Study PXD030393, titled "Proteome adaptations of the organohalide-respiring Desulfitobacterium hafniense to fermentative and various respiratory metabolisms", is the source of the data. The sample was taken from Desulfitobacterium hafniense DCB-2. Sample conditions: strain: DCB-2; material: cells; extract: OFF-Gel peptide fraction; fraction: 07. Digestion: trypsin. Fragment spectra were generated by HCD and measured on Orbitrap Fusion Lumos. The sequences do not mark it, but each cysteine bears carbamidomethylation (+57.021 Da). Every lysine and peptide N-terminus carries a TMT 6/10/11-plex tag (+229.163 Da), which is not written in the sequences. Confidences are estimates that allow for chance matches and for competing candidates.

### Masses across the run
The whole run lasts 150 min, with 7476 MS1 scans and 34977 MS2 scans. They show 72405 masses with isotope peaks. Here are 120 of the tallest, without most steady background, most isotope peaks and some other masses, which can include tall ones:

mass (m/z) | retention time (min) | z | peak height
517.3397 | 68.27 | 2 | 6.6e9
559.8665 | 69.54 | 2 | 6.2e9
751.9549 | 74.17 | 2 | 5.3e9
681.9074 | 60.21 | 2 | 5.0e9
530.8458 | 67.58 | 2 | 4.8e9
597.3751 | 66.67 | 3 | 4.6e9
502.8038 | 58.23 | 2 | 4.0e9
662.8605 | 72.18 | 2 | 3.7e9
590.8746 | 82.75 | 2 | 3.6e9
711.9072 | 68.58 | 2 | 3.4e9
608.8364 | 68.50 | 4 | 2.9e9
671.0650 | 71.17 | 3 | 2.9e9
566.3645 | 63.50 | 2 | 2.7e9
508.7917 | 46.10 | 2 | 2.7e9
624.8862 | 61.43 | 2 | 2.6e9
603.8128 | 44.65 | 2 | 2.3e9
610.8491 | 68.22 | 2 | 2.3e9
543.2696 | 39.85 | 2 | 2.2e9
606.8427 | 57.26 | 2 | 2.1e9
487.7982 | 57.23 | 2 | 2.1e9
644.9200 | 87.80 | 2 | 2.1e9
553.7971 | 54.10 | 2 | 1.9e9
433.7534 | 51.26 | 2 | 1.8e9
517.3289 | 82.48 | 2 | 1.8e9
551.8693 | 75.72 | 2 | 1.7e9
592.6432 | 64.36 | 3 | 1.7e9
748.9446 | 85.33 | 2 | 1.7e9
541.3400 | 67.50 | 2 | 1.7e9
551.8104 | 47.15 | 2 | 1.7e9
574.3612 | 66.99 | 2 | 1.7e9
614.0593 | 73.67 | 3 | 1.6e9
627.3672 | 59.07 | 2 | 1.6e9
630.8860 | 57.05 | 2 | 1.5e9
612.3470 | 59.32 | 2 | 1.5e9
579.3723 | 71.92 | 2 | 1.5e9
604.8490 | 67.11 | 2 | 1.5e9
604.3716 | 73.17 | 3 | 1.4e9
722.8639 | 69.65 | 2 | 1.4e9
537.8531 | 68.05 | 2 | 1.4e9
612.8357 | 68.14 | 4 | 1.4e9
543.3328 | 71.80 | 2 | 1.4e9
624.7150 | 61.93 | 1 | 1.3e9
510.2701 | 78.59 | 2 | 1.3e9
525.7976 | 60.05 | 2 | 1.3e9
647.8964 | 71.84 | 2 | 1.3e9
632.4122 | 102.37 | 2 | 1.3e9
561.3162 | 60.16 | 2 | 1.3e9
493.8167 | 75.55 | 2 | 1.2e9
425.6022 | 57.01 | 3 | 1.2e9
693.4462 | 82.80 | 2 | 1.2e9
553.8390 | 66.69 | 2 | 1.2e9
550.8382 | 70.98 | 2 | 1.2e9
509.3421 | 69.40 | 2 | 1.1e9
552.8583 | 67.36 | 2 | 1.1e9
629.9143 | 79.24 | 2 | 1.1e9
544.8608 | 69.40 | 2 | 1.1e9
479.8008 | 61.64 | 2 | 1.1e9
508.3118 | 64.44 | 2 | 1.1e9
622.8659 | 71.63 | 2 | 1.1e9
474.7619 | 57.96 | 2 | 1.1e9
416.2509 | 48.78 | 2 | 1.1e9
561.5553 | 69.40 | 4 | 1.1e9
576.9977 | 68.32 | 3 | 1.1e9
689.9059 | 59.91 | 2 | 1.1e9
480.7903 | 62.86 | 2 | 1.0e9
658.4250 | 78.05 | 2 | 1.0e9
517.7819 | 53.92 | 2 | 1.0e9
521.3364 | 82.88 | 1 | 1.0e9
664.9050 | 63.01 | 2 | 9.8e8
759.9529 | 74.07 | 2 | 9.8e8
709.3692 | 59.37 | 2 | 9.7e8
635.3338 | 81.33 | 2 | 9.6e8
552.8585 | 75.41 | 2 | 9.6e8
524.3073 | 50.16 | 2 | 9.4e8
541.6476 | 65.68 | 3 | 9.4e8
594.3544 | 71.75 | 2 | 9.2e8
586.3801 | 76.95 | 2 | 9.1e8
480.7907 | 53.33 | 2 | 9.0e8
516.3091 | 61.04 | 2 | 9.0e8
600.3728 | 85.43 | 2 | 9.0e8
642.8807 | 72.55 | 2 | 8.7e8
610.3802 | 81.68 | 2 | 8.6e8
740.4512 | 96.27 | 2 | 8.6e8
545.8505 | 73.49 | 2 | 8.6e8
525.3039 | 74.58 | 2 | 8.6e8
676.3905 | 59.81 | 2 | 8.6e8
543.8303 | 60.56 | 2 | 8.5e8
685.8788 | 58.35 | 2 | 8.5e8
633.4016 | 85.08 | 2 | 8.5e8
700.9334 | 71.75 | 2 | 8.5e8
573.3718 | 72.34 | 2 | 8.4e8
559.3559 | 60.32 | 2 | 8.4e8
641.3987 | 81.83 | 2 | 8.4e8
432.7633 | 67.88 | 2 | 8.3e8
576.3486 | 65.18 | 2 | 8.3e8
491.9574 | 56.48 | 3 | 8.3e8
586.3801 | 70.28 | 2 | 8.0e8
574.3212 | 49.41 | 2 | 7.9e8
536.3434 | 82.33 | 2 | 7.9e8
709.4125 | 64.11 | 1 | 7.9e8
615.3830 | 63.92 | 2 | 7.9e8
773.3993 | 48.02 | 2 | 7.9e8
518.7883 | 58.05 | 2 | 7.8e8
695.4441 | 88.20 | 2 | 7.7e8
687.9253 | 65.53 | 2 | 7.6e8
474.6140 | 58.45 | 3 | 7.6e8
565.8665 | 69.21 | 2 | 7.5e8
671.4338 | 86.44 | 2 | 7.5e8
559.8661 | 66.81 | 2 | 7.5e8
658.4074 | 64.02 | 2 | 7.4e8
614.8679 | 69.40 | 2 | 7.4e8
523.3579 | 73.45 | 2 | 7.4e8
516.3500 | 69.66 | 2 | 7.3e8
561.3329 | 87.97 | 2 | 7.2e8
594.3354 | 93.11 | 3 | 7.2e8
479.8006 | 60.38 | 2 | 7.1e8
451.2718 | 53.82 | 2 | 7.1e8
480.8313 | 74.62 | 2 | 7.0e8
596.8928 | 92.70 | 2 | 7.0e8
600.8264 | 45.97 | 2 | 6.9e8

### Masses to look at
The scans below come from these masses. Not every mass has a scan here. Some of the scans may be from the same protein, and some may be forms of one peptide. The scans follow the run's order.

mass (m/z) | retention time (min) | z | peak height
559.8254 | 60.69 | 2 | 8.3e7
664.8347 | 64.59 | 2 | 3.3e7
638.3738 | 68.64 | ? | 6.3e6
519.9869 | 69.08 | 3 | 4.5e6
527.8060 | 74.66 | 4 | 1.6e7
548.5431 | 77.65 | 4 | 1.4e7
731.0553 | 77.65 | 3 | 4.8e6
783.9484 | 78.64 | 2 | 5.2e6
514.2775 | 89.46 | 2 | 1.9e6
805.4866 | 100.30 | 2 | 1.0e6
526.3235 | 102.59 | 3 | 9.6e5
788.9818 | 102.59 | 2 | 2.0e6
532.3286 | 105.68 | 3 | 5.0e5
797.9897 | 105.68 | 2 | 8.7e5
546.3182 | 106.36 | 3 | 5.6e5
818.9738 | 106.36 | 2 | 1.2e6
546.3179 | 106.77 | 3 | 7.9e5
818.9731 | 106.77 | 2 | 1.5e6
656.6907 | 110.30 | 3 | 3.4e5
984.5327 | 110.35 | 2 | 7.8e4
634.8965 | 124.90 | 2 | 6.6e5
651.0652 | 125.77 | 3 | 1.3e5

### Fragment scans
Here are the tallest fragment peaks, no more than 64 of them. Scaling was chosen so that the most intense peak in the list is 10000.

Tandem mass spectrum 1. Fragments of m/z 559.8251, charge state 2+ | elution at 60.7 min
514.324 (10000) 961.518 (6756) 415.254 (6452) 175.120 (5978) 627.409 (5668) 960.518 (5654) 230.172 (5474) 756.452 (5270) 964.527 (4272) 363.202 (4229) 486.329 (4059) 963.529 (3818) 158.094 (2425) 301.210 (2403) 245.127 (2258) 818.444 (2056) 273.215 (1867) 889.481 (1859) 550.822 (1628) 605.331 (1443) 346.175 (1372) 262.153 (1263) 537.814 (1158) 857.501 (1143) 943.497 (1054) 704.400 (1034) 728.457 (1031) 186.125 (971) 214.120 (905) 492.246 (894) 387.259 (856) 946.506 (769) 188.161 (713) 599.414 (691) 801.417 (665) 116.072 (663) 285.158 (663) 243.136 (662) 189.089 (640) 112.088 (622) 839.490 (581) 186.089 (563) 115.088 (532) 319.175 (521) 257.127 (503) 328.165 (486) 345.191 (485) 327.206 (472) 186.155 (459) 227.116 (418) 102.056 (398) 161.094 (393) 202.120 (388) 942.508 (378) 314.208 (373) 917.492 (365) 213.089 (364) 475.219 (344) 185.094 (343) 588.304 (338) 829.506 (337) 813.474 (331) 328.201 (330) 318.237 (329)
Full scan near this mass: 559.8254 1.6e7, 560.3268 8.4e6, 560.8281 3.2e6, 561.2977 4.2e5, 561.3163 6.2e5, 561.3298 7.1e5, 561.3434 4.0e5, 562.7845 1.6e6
Matched peaks:
| m/z | ion |
|---|---|
| 175.120 | y(1) +R |
| 262.153 | y(2) +S |
| 363.202 | y(3) +T |
| 492.246 | y(4) +E |
| 605.331 | y(5) +L |
| 704.400 | y(6) +V |
| 818.444 | y(7) +N |
| 301.210 | b(1) +A |
| 415.254 | b(2) +N |
| 514.324 | b(3) +V |
| 627.409 | b(4) +L |
| 756.452 | b(5) +E |
| 857.501 | b(6) +T |
| 158.094 | y(1)-NH3 |
| 245.127 | y(2)-NH3 |
| 345.191 | y(3)-H2O |
| 346.175 | y(3)-NH3 |
| 475.219 | y(4)-NH3 |
| 588.304 | y(5)-NH3 |
| 801.417 | y(7)-NH3 |
| 839.490 | b(6)-H2O |
| 273.215 | a(1) |
| 387.259 | a(2) |
| 486.329 | a(3) |
| 599.414 | a(4) |
| 728.457 | a(5) |
| 829.506 | a(6) |
| 550.822 | parent-H2O^2 |
| 161.094 | TS-CO internal |
| 186.125 | NV-CO internal |
| 189.089 | TS internal |
| 214.120 | NV internal |
| 243.136 | LE internal |
| 327.206 | NVL internal |
| 102.056 | imm E |
| 112.088 | imm R-NH3 |
| 230.172 | tag ion |
Proposed sequence: ANVLETSR - 99%
Protein: 3-isopropylmalate dehydrogenase (leuB, Q24XT2)

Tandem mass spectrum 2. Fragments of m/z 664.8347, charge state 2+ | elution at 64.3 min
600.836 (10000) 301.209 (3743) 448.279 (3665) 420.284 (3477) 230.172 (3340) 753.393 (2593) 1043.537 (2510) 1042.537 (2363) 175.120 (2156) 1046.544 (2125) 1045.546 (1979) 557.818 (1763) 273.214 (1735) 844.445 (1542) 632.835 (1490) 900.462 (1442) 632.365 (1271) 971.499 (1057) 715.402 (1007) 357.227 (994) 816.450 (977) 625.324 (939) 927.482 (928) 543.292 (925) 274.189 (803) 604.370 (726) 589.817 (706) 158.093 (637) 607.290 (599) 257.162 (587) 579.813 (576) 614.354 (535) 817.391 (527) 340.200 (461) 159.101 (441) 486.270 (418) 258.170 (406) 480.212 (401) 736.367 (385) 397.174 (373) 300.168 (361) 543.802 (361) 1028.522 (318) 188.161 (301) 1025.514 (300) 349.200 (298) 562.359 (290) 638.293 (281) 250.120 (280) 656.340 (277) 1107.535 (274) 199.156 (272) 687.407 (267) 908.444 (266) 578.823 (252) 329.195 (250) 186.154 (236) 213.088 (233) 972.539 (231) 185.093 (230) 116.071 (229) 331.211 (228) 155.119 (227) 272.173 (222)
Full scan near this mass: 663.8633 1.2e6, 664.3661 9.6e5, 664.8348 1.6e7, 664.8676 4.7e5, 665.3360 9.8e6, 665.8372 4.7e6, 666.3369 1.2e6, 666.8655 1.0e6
Matched peaks:
| m/z | ion |
|---|---|
| 175.120 | y(1) +R |
| 274.189 | y(2) +V |
| 301.209 | b(1) +A |
| 448.279 | b(2) +F |
| 632.365 | b(4) +PS |
| 908.444 | b(6) +M[+15.9949]E |
| 158.093 | y(1)-NH3 |
| 257.162 | y(2)-NH3 |
| 357.227 | y(3)-CH4SO |
| 486.270 | y(4)-CH4SO |
| 817.391 | y(7)-CH4SO |
| 614.354 | b(4)-H2O |
| 715.402 | b(5)-CH4SO |
| 844.445 | b(6)-CH4SO |
| 273.214 | a(1) |
| 420.284 | a(2) |
| 604.370 | a(4) |
| 632.835 | parent-CH4SO^2 |
| 230.172 | tag ion |
Proposed sequence: AFPSM[+15.9949]EM[+15.9949]VR - 99%
Protein: Glutamate-1-semialdehyde 2,1-aminomutase (hemL, B8G2L6)

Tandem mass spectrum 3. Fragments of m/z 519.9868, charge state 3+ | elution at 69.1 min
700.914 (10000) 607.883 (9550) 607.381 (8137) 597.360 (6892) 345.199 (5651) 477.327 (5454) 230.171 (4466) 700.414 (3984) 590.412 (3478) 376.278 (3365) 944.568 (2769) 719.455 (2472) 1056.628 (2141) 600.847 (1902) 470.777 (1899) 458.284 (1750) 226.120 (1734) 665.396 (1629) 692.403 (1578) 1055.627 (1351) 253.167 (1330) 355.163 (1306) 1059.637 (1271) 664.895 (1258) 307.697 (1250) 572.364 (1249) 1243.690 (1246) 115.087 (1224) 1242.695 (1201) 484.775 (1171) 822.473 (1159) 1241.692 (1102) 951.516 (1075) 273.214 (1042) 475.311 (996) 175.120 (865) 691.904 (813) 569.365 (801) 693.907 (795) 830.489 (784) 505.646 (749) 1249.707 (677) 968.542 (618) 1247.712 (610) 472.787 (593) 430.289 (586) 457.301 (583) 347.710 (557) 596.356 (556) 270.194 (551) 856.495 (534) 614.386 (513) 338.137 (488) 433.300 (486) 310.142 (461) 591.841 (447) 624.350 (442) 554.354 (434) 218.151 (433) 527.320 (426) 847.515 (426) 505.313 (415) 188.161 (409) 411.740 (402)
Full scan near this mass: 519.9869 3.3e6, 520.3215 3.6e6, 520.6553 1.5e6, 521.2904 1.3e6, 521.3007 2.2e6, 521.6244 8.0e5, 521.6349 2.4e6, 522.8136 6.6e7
Matched peaks:
| m/z | ion |
|---|---|
| 376.278 | y(1) +K |
| 477.327 | y(2) +T |
| 590.412 | y(3) +L |
| 719.455 | y(4) +E |
| 847.515 | y(5) +Q |
| 944.568 | y(6) +P |
| 472.787 | y(6)^2 |
| 607.381 | y(8)^2 +LR |
| 345.199 | b(1) +D |
| 458.284 | b(2) +L |
| 614.386 | b(3) +R |
| 307.697 | b(3)^2 |
| 968.542 | b(6) +PQE |
| 484.775 | b(6)^2 |
| 591.841 | b(8)^2 +LT |
| 830.489 | y(5)-NH3 |
| 597.360 | b(3)-NH3 |
| 347.710 | b(4)-NH3^2 |
| 822.473 | b(5)-NH3 |
| 411.740 | b(5)-NH3^2 |
| 951.516 | b(6)-NH3 |
| 430.289 | a(2) |
| 226.120 | PQ internal |
| 270.194 | LR internal |
| 355.163 | PQE internal |
| 230.171 | tag ion |
| 607.883 | y(8)^2 13C |
Proposed sequence: DLRPQELTK - 99%
Protein: Transcriptional regulator, TetR family (Dhaf_2000, B8FRC2)

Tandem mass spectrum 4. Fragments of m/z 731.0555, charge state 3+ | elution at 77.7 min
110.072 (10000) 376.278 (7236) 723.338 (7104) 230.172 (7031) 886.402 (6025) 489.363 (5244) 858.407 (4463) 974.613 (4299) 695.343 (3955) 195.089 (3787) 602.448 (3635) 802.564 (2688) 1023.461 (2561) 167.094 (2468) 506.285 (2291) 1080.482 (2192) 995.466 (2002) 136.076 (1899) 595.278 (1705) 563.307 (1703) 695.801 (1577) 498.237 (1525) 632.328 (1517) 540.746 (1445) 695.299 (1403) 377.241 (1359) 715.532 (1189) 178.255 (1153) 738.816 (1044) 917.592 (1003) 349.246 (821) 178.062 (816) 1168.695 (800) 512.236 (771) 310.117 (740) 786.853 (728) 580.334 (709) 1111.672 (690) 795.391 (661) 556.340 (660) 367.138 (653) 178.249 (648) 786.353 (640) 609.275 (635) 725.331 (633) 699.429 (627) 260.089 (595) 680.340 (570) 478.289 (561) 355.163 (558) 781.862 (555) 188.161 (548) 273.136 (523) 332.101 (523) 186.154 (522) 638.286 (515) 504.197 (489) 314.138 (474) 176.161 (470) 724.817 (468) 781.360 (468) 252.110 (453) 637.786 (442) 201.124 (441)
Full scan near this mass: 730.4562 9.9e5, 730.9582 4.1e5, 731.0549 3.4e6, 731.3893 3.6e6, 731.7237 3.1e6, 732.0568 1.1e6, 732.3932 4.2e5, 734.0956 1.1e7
Matched peaks:
| m/z | ion |
|---|---|
| 376.278 | y(1) +K |
| 489.363 | y(2) +I |
| 602.448 | y(3) +L |
| 715.532 | y(4) +L |
| 802.564 | y(5) +S |
| 917.592 | y(6) +D |
| 974.613 | y(7) +G |
| 1111.672 | y(8) +H |
| 556.340 | y(8)^2 |
| 1168.695 | y(9) +G |
| 377.241 | b(1) +F |
| 506.285 | b(2) +E |
| 563.307 | b(3) +G |
| 723.338 | b(4) +C |
| 886.402 | b(5) +Y |
| 1023.461 | b(6) +H |
| 512.236 | b(6)^2 |
| 1080.482 | b(7) +G |
| 540.746 | b(7)^2 |
| 609.275 | b(8)^2 +H |
| 637.786 | b(9)^2 +G |
| 695.299 | b(10)^2 +D |
| 738.816 | b(11)^2 +S |
| 786.353 | b(12)-H2O^2 |
| 349.246 | a(1) |
| 478.289 | a(2) |
| 695.343 | a(4) |
| 858.407 | a(5) |
| 995.466 | a(6) |
| 167.094 | HG-CO internal |
| 195.089 | HG internal |
| 201.124 | SL internal |
| 252.110 | GHG internal |
| 260.089 | GDS internal |
| 310.117 | HGD internal |
| 367.138 | GHGD internal |
| 110.072 | imm H |
| 136.076 | imm Y |
| 230.172 | tag ion |
| 638.286 | b(9)^2 13C |
| 695.801 | b(10)^2 13C |
| 786.853 | b(12)-H2O^2 13C |
Proposed sequence: FEGCYHGHGDSLLIK - 99%
Protein: Glutamate-1-semialdehyde 2,1-aminomutase (hemL, B8G2L6)

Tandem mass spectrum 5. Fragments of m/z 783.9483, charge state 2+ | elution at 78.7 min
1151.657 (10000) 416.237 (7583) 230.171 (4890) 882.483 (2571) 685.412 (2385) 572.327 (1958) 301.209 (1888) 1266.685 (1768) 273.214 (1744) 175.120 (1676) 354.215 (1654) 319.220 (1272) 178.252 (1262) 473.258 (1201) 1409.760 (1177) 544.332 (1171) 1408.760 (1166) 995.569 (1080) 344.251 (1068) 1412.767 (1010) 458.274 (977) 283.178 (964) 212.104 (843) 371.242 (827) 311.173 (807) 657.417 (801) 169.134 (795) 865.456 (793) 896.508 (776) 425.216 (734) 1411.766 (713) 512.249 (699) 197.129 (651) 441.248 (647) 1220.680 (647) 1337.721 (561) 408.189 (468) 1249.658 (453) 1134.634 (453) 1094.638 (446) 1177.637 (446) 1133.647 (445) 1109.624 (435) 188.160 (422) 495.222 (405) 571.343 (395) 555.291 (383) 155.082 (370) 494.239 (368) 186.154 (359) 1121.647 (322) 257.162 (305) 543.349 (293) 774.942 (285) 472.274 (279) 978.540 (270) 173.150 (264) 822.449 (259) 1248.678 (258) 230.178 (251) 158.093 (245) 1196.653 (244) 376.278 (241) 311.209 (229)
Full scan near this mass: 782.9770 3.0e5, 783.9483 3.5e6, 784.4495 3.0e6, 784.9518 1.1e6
Matched peaks:
| m/z | ion |
|---|---|
| 175.120 | y(1) +R |
| 371.242 | y(3) +PV |
| 458.274 | y(4) +S |
| 882.483 | y(9) |
| 1094.638 | y(11) +VL |
| 1151.657 | y(12) +G |
| 1266.685 | y(13) +N[+0.9840] |
| 301.209 | b(1) +A |
| 416.237 | b(2) +N[+0.9840] |
| 473.258 | b(3) +G |
| 572.327 | b(4) +V |
| 685.412 | b(5) +L |
| 896.508 | b(8) +PGG |
| 995.569 | b(9) +V |
| 1109.624 | b(10) +N |
| 1196.653 | b(11) +S |
| 158.093 | y(1)-NH3 |
| 257.162 | y(2)-NH3 |
| 354.215 | y(3)-NH3 |
| 441.248 | y(4)-NH3 |
| 865.456 | y(9)-NH3 |
| 1133.647 | y(12)-H2O |
| 1134.634 | y(12)-NH3 |
| 1248.678 | y(13)-H2O |
| 1249.658 | y(13)-NH3 |
| 273.214 | a(1) |
| 544.332 | a(4) |
| 657.417 | a(5) |
| 774.942 | parent-H2O^2 |
| 155.082 | PG internal |
| 169.134 | PV-CO internal |
| 197.129 | PV internal |
| 212.104 | PGG internal |
| 311.173 | PGGV internal |
| 425.216 | PGGVN internal |
| 512.249 | PGGVNS internal |
| 230.171 | tag ion |
Proposed sequence: AN[+0.9840]GVLPGGVNSPVR - 99%
Protein: Glutamate-1-semialdehyde 2,1-aminomutase (hemL, B8G2L6)

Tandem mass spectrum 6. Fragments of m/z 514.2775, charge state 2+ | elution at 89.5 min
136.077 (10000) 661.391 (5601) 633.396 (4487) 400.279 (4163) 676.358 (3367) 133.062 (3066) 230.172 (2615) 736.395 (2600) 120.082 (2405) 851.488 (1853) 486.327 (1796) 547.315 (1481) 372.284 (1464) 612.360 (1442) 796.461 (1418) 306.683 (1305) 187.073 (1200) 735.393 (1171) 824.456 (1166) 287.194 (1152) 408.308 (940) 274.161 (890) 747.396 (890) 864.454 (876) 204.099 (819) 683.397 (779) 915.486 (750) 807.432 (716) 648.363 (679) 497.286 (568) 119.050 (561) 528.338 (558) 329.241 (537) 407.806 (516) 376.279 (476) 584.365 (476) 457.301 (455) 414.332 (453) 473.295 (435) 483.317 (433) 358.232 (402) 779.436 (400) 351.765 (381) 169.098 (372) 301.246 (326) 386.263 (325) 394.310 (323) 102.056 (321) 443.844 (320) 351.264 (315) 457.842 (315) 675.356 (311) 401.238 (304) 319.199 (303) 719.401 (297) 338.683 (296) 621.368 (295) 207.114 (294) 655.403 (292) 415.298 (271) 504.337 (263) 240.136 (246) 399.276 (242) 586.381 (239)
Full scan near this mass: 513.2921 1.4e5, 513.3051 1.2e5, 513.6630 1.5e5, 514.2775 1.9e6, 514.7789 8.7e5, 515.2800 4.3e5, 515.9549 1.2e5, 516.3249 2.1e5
Matched peaks:
| m/z | ion |
|---|---|
| 133.062 | y(1) +N |
| 204.099 | y(2) +A |
| 287.194 | b(1) +G |
| 400.279 | b(2) +L |
| 661.391 | b(4) +NF |
| 824.456 | b(5) +Y |
| 187.073 | y(2)-NH3 |
| 807.432 | b(5)-NH3 |
| 372.284 | a(2) |
| 486.327 | a(3) |
| 633.396 | a(4) |
| 796.461 | a(5) |
| 120.082 | imm F |
| 136.077 | imm Y |
| 230.172 | tag ion |
Proposed sequence: GLNFYAN - 90%
Protein: 3-isopropylmalate dehydrogenase (leuB, Q24XT2)

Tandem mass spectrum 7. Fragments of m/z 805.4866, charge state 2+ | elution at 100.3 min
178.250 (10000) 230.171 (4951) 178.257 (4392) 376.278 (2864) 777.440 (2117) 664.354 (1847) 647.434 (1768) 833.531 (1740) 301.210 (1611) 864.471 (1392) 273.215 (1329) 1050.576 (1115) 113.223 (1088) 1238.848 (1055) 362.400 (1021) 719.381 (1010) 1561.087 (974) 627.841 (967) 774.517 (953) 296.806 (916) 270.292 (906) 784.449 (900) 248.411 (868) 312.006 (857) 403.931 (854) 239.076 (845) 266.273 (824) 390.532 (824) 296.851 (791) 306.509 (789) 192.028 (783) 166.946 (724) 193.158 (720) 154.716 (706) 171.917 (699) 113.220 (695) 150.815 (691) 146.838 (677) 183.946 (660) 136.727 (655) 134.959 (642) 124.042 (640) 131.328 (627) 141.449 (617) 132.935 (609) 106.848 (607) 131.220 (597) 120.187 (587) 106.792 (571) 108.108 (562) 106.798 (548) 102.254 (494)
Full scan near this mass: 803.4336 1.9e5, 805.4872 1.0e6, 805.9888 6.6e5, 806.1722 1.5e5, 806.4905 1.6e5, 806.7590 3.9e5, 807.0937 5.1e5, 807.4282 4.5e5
Matched peaks:
| m/z | ion |
|---|---|
| 376.278 | y(1) +K |
| 647.434 | y(4) +SAL |
| 833.531 | y(6) +SV |
| 301.210 | b(1) +A |
| 664.354 | b(4) +FSE |
| 777.440 | b(5) +L |
| 864.471 | b(6) +S |
| 1050.576 | b(8) +VS |
| 273.215 | a(1) |
| 230.171 | tag ion |
Proposed sequence: AFSELSVSALK - 99%
Protein: YoaS (Dhaf_4239, B8FUH6)

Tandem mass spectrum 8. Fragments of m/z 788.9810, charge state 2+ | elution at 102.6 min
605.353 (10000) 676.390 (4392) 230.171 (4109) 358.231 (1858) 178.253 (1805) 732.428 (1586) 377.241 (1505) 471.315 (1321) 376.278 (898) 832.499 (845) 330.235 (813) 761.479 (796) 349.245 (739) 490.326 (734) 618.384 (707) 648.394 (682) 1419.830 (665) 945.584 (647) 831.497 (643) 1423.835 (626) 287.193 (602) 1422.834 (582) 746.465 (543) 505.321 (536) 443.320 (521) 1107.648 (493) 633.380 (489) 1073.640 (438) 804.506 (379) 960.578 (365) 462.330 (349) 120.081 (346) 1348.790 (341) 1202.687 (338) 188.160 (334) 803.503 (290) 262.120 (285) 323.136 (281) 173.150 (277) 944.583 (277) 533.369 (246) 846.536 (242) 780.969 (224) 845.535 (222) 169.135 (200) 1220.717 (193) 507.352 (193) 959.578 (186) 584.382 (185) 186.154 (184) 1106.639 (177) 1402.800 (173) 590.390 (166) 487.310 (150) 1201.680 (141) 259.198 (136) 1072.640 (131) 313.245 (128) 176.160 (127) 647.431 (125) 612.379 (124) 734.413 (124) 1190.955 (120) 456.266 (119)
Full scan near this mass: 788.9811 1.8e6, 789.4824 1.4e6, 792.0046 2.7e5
Matched peaks:
| m/z | ion |
|---|---|
| 376.278 | y(1) +K |
| 505.321 | y(2) +E |
| 633.380 | y(3) +Q |
| 746.465 | y(4) +L |
| 845.535 | y(5) +V |
| 959.578 | y(6) +N |
| 1106.639 | y(7) +F |
| 287.193 | b(1) +G |
| 358.231 | b(2) +A |
| 471.315 | b(3) +I |
| 618.384 | b(4) +F |
| 732.428 | b(5) +N |
| 831.497 | b(6) +V |
| 944.583 | b(7) +L |
| 1072.640 | b(8) +Q |
| 1201.680 | b(9) +E |
| 487.310 | y(2)-H2O |
| 259.198 | a(1) |
| 330.235 | a(2) |
| 443.320 | a(3) |
| 590.390 | a(4) |
| 803.503 | a(6) |
| 120.081 | imm F |
| 230.171 | tag ion |
| 846.536 | y(5) 13C |
Proposed sequence: GAIFNVLQEK - 99%
Protein: Methyltransferase (Dhaf_3830, B8FRT6)

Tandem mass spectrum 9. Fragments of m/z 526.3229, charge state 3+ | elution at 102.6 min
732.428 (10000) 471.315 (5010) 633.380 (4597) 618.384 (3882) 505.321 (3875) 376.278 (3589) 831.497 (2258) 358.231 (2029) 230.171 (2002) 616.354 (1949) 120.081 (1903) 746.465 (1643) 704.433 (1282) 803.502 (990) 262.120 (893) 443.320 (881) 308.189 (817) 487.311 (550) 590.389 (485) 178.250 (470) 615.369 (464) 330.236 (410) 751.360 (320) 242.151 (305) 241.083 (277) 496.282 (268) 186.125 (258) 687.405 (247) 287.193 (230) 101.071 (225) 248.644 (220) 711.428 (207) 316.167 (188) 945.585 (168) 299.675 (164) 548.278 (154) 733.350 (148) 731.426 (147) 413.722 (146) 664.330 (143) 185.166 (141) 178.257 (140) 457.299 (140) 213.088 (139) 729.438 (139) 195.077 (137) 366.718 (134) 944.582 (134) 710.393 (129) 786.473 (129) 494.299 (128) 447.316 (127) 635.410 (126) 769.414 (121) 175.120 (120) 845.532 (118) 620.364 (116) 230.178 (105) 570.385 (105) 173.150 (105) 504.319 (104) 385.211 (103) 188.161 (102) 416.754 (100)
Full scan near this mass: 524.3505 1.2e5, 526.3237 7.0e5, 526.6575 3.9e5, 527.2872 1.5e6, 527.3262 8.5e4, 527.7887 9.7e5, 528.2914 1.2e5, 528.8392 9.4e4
Same neutral mass as scan 8, in a different charge state and at about the same time. The peaks in common include scan 8's b(5), b(6), b(7), y(1), y(2), y(3), y(4) and y(5).
Matched peaks:
| m/z | ion |
|---|---|
| 376.278 | y(1) +K |
| 505.321 | y(2) +E |
| 633.380 | y(3) +Q |
| 746.465 | y(4) +L |
| 845.532 | y(5) +V |
| 287.193 | b(1) +G |
| 358.231 | b(2) +A |
| 471.315 | b(3) +I |
| 618.384 | b(4) +F |
| 732.428 | b(5) +N |
| 831.497 | b(6) +V |
| 944.582 | b(7) +L |
| 487.311 | y(2)-H2O |
| 615.369 | y(3)-H2O |
| 616.354 | y(3)-NH3 |
| 308.189 | y(3)-H2O^2 |
| 729.438 | y(4)-NH3 |
| 330.236 | a(2) |
| 443.320 | a(3) |
| 590.389 | a(4) |
| 704.433 | a(5) |
| 803.502 | a(6) |
| 242.151 | LQ internal |
| 262.120 | FN internal |
| 101.071 | imm Q |
| 120.081 | imm F |
| 230.171 | tag ion |
Proposed sequence: GAIFNVLQEK - 99%
Protein: Methyltransferase (Dhaf_3830, B8FRT6)

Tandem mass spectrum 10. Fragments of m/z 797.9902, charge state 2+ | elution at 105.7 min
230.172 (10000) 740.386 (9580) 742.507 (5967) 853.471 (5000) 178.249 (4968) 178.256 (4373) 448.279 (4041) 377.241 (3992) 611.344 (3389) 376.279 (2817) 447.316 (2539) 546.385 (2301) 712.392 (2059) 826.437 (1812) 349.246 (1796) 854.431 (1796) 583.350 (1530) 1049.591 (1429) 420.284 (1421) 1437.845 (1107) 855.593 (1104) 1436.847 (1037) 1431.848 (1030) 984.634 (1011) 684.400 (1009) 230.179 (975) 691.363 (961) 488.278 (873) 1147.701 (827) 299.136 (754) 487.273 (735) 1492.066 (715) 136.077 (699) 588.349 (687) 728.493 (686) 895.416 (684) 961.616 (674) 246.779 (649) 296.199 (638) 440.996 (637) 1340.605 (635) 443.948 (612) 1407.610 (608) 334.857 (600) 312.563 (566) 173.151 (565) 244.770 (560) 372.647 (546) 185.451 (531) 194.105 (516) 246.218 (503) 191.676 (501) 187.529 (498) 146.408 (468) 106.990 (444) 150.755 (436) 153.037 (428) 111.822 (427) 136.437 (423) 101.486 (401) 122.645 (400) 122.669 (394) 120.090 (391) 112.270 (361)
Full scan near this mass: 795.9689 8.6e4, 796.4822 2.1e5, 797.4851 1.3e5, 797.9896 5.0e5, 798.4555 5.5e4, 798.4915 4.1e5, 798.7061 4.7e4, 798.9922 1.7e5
Matched peaks:
| m/z | ion |
|---|---|
| 376.279 | y(1) +K |
| 447.316 | y(2) +A |
| 546.385 | y(3) +V |
| 742.507 | y(5) +PV |
| 855.593 | y(6) +L |
| 984.634 | y(7) +E |
| 1147.701 | y(8) +Y |
| 377.241 | b(1) +F |
| 448.279 | b(2) +A |
| 611.344 | b(3) +Y |
| 740.386 | b(4) +E |
| 853.471 | b(5) +L |
| 1049.591 | b(7) +PV |
| 349.246 | a(1) |
| 420.284 | a(2) |
| 583.350 | a(3) |
| 712.392 | a(4) |
| 296.199 | PVV internal |
| 136.077 | imm Y |
| 230.172 | tag ion |
Proposed sequence: FAYELPVVAK - 99%
Protein: Transcriptional regulator, TetR family (Dhaf_2000, B8FRC2)

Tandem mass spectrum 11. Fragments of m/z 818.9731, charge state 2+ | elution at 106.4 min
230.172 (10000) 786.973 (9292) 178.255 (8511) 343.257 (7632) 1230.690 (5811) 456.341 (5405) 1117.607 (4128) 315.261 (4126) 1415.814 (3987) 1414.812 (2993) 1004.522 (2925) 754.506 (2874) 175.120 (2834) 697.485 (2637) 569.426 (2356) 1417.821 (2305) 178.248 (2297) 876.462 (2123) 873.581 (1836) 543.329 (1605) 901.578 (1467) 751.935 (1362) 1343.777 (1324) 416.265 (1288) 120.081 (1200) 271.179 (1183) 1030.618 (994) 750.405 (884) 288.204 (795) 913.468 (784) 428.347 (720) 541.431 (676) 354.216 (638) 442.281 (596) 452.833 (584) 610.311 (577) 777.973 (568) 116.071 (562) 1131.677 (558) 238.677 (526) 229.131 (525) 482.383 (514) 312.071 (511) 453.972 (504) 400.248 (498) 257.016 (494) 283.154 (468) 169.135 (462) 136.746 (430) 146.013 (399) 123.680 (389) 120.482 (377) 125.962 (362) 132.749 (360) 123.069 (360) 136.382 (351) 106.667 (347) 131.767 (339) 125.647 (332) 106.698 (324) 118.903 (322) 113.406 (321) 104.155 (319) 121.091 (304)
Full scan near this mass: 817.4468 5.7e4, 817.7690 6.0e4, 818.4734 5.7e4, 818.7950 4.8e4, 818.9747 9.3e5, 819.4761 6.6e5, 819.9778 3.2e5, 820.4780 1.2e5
Matched peaks:
| m/z | ion |
|---|---|
| 175.120 | y(1) +R |
| 288.204 | y(2) +L |
| 343.257 | b(1) +I |
| 456.341 | b(2) +L |
| 569.426 | b(3) +I |
| 697.485 | b(4) +Q |
| 754.506 | b(5) +G |
| 901.578 | b(6) +F |
| 1030.618 | b(7) +E |
| 1131.677 | b(8) +T |
| 271.179 | y(2)-NH3 |
| 442.281 | y(4)-CH4SO |
| 543.329 | y(5)-CH4SO |
| 876.462 | y(8)-CH4SO |
| 1004.522 | y(9)-CH4SO |
| 1117.607 | y(10)-CH4SO |
| 1230.690 | y(11)-CH4SO |
| 315.261 | a(1) |
| 428.347 | a(2) |
| 541.431 | a(3) |
| 873.581 | a(6) |
| 786.973 | parent-CH4SO^2 |
| 120.081 | imm F |
| 230.172 | tag ion |
Proposed sequence: ILIQGFETAM[+15.9949]LR - 99%
Protein: 3-isopropylmalate dehydrogenase (leuB, Q24XT2)

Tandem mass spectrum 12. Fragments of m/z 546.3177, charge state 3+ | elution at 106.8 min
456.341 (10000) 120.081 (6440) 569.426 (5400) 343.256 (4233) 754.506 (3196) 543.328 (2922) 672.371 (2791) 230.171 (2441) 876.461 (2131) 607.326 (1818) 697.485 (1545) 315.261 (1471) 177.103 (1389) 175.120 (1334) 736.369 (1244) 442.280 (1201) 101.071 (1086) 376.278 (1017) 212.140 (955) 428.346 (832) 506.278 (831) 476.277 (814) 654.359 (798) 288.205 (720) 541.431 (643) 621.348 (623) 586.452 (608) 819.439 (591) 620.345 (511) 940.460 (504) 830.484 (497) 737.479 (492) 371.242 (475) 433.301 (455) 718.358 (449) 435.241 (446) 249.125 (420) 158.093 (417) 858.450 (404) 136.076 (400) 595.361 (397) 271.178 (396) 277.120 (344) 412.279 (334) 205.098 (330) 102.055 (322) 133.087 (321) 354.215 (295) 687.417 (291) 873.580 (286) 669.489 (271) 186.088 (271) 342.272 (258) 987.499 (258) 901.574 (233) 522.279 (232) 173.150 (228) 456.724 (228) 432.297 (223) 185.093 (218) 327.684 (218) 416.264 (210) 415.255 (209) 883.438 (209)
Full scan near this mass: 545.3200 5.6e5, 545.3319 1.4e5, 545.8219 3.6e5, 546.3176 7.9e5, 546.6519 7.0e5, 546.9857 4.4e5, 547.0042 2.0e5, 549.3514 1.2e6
Same neutral mass as scan 11, at another charge and at about the same time. Recurring here: scan 11's b(1), b(2), b(3), b(4), b(5), b(6), y(1) and y(2).
Matched peaks:
| m/z | ion |
|---|---|
| 175.120 | y(1) +R |
| 288.205 | y(2) +L |
| 435.241 | y(3) +M[+15.9949] |
| 506.278 | y(4) +A |
| 607.326 | y(5) +T |
| 736.369 | y(6) +E |
| 883.438 | y(7) +F |
| 940.460 | y(8) +G |
| 343.256 | b(1) +I |
| 456.341 | b(2) +L |
| 569.426 | b(3) +I |
| 697.485 | b(4) +Q |
| 754.506 | b(5) +G |
| 901.574 | b(6) +F |
| 158.093 | y(1)-NH3 |
| 271.178 | y(2)-NH3 |
| 371.242 | y(3)-CH4SO |
| 442.280 | y(4)-CH4SO |
| 543.328 | y(5)-CH4SO |
| 672.371 | y(6)-CH4SO |
| 718.358 | y(6)-H2O |
| 819.439 | y(7)-CH4SO |
| 876.461 | y(8)-CH4SO |
| 737.479 | b(5)-NH3 |
| 315.261 | a(1) |
| 428.346 | a(2) |
| 541.431 | a(3) |
| 669.489 | a(4) |
| 873.580 | a(6) |
| 177.103 | GF-CO internal |
| 186.088 | QG internal |
| 205.098 | GF internal |
| 249.125 | FE-CO internal |
| 277.120 | FE internal |
| 101.071 | imm Q |
| 102.055 | imm E |
| 120.081 | imm F |
| 230.171 | tag ion |
Proposed sequence: ILIQGFETAM[+15.9949]LR - 99%
Protein: 3-isopropylmalate dehydrogenase (leuB, Q24XT2)

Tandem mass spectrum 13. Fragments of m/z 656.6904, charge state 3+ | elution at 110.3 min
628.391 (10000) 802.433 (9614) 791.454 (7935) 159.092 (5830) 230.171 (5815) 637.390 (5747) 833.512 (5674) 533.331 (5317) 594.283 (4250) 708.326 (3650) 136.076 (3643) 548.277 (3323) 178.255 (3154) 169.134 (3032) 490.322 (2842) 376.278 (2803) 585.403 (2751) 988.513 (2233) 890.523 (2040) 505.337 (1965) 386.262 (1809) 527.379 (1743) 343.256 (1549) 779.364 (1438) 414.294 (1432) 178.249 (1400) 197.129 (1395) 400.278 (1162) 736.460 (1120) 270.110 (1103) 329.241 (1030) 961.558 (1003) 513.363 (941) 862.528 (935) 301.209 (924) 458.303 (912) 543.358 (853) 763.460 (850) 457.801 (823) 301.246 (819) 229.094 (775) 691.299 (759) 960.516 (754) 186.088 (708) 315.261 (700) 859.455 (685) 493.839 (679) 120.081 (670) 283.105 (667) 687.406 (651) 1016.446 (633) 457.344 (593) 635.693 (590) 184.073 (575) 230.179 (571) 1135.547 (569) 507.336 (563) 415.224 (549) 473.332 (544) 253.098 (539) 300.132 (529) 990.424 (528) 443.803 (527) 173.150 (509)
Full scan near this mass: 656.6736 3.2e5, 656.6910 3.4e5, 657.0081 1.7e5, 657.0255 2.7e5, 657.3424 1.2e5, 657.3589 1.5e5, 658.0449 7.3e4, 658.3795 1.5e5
Matched peaks:
| m/z | ion |
|---|---|
| 376.278 | y(1) +K |
| 490.322 | y(2) +N |
| 637.390 | y(3) +F |
| 736.460 | y(4) +V |
| 833.512 | y(5) +P |
| 329.241 | b(1) +V |
| 386.262 | b(2) +G |
| 533.331 | b(3) +F |
| 687.406 | b(5) +PG |
| 802.433 | b(6) +D |
| 988.513 | b(7) +W |
| 1135.547 | b(8) +M[+15.9949] |
| 301.246 | a(1) |
| 505.337 | a(3) |
| 960.516 | a(7) |
| 270.110 | PGD internal |
| 120.081 | imm F |
| 159.092 | imm W |
| 230.171 | tag ion |
Proposed sequence: VGFPGDWM[+15.9949]PVFNK - 99%
Protein: Tfp pilus assembly protein ATPase PilM-like protein (Dhaf_3549, B8FQA6)

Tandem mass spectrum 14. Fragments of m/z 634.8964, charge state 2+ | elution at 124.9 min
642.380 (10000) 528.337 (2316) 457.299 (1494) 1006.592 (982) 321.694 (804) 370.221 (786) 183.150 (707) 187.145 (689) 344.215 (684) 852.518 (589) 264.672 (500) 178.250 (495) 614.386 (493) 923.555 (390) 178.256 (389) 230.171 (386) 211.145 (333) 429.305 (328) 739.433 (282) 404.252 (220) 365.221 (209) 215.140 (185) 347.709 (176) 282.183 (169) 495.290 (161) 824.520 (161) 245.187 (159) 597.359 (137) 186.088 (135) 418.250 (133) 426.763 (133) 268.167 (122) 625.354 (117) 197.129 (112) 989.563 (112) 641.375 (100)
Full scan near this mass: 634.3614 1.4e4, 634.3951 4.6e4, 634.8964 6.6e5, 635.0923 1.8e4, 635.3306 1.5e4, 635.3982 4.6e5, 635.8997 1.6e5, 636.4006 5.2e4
Matched peaks:
| m/z | ion |
|---|---|
| 245.187 | y(2) +IL |
| 344.215 | b(1) +N |
| 457.299 | b(2) +L |
| 528.337 | b(3) +A |
| 642.380 | b(4) +N |
| 739.433 | b(5) +P |
| 852.518 | b(6) +L |
| 923.555 | b(7) +A |
| 625.354 | b(4)-NH3 |
| 1006.592 | b(8)-H2O |
| 429.305 | a(2) |
| 614.386 | a(4) |
| 824.520 | a(6) |
| 183.150 | PL-CO internal |
| 186.088 | AN internal |
| 187.145 | TI-CO internal |
| 197.129 | TI-H2O internal |
| 211.145 | PL internal |
| 215.140 | TI internal |
| 282.183 | PLA internal |
| 230.171 | tag ion |
Proposed sequence: NLANPLATIL - 99%
Protein: 3-isopropylmalate dehydrogenase (leuB, Q24XT2)

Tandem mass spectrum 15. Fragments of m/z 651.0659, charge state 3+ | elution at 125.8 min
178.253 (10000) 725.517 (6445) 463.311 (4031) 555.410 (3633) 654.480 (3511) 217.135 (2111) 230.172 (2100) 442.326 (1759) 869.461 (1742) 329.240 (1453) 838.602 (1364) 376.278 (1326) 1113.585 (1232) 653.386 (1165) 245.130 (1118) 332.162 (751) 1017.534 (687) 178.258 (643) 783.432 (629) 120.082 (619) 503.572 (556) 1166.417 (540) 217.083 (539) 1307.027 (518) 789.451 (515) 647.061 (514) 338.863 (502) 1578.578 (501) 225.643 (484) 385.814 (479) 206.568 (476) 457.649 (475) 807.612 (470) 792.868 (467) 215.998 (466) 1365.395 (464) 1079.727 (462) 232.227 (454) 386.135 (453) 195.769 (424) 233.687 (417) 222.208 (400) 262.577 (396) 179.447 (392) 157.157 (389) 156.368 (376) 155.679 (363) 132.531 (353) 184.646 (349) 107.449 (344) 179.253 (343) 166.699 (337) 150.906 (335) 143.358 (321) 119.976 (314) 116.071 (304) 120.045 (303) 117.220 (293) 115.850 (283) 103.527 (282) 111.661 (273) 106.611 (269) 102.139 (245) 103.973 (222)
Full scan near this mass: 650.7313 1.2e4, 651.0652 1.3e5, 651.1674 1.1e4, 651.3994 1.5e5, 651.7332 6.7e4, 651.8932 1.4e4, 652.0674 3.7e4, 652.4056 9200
Matched peaks:
| m/z | ion |
|---|---|
| 376.278 | y(1) +K |
| 463.311 | y(2) +S |
| 653.386 | y(3) +W[+3.9949] |
| 869.461 | y(5) +SE |
| 1113.585 | y(7) +PF |
| 329.240 | b(1) +V |
| 442.326 | b(2) +L |
| 555.410 | b(3) +L |
| 654.480 | b(4) +V |
| 725.517 | b(5) +A |
| 838.602 | b(6) +I |
| 217.083 | SE internal |
| 217.135 | PF-CO internal |
| 245.130 | PF internal |
| 332.162 | PFS internal |
| 120.082 | imm F |
| 230.172 | tag ion |
Proposed sequence: VLLVAIPFSEW[+3.9949]SK - 90%
Protein: Tfp pilus assembly protein ATPase PilM-like protein (Dhaf_3549, B8FQA6)

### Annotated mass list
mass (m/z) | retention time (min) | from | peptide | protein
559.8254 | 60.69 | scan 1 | ANVLETSR | leuB
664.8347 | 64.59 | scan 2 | AFPSM[+15.9949]EM[+15.9949]VR | hemL
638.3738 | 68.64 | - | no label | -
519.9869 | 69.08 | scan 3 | DLRPQELTK | Transcriptional regulator, TetR family (B8FRC2)
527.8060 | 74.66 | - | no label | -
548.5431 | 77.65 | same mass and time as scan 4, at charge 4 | FEGCYHGHGDSLLIK | hemL
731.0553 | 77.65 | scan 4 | FEGCYHGHGDSLLIK | hemL
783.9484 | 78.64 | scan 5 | AN[+0.9840]GVLPGGVNSPVR | hemL
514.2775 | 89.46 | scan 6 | GLNFYAN | leuB
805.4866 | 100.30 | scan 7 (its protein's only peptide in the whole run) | AFSELSVSALK | YoaS (B8FUH6) (rests on one peptide)
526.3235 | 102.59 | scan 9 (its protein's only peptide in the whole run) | GAIFNVLQEK | Methyltransferase (B8FRT6) (rests on one peptide)
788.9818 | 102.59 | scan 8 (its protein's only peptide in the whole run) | GAIFNVLQEK | Methyltransferase (B8FRT6) (rests on one peptide)
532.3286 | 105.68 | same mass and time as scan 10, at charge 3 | FAYELPVVAK | Transcriptional regulator, TetR family (B8FRC2)
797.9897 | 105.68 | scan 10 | FAYELPVVAK | Transcriptional regulator, TetR family (B8FRC2)
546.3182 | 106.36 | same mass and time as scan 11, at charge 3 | ILIQGFETAM[+15.9949]LR | leuB
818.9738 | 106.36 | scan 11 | ILIQGFETAM[+15.9949]LR | leuB
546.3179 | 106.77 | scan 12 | ILIQGFETAM[+15.9949]LR | leuB
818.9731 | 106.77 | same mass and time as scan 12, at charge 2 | ILIQGFETAM[+15.9949]LR | leuB
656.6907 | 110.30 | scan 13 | VGFPGDWM[+15.9949]PVFNK | Tfp pilus assembly protein ATPase PilM-like protein (B8FQA6)
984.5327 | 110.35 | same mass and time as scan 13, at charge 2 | VGFPGDWM[+15.9949]PVFNK | Tfp pilus assembly protein ATPase PilM-like protein (B8FQA6)
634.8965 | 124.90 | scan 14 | NLANPLATIL | leuB
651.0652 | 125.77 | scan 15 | VLLVAIPFSEW[+3.9949]SK | Tfp pilus assembly protein ATPase PilM-like protein (B8FQA6)

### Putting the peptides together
- Scans 1, 6, 11, 12 and 14: 4 peptides of 3-isopropylmalate dehydrogenase (leuB, Q24XT2). These scans cover residues 98-104, 168-179, 189-196 and 286-295 of its 352 residues.
- Scans 2, 4 and 5: 3 peptides of Glutamate-1-semialdehyde 2,1-aminomutase (hemL, B8G2L6). These scans cover residues 15-28, 106-114 and 142-156 of its 430 residues.
- Scans 3 and 10: 2 peptides of Transcriptional regulator, TetR family (Dhaf_2000, B8FRC2). These scans cover residues 83-91 and 148-157 of its 193 residues.
- Scans 13 and 15: 2 peptides of Tfp pilus assembly protein ATPase PilM-like protein (Dhaf_3549, B8FQA6). These scans cover residues 149-161 and 318-330 of its 353 residues.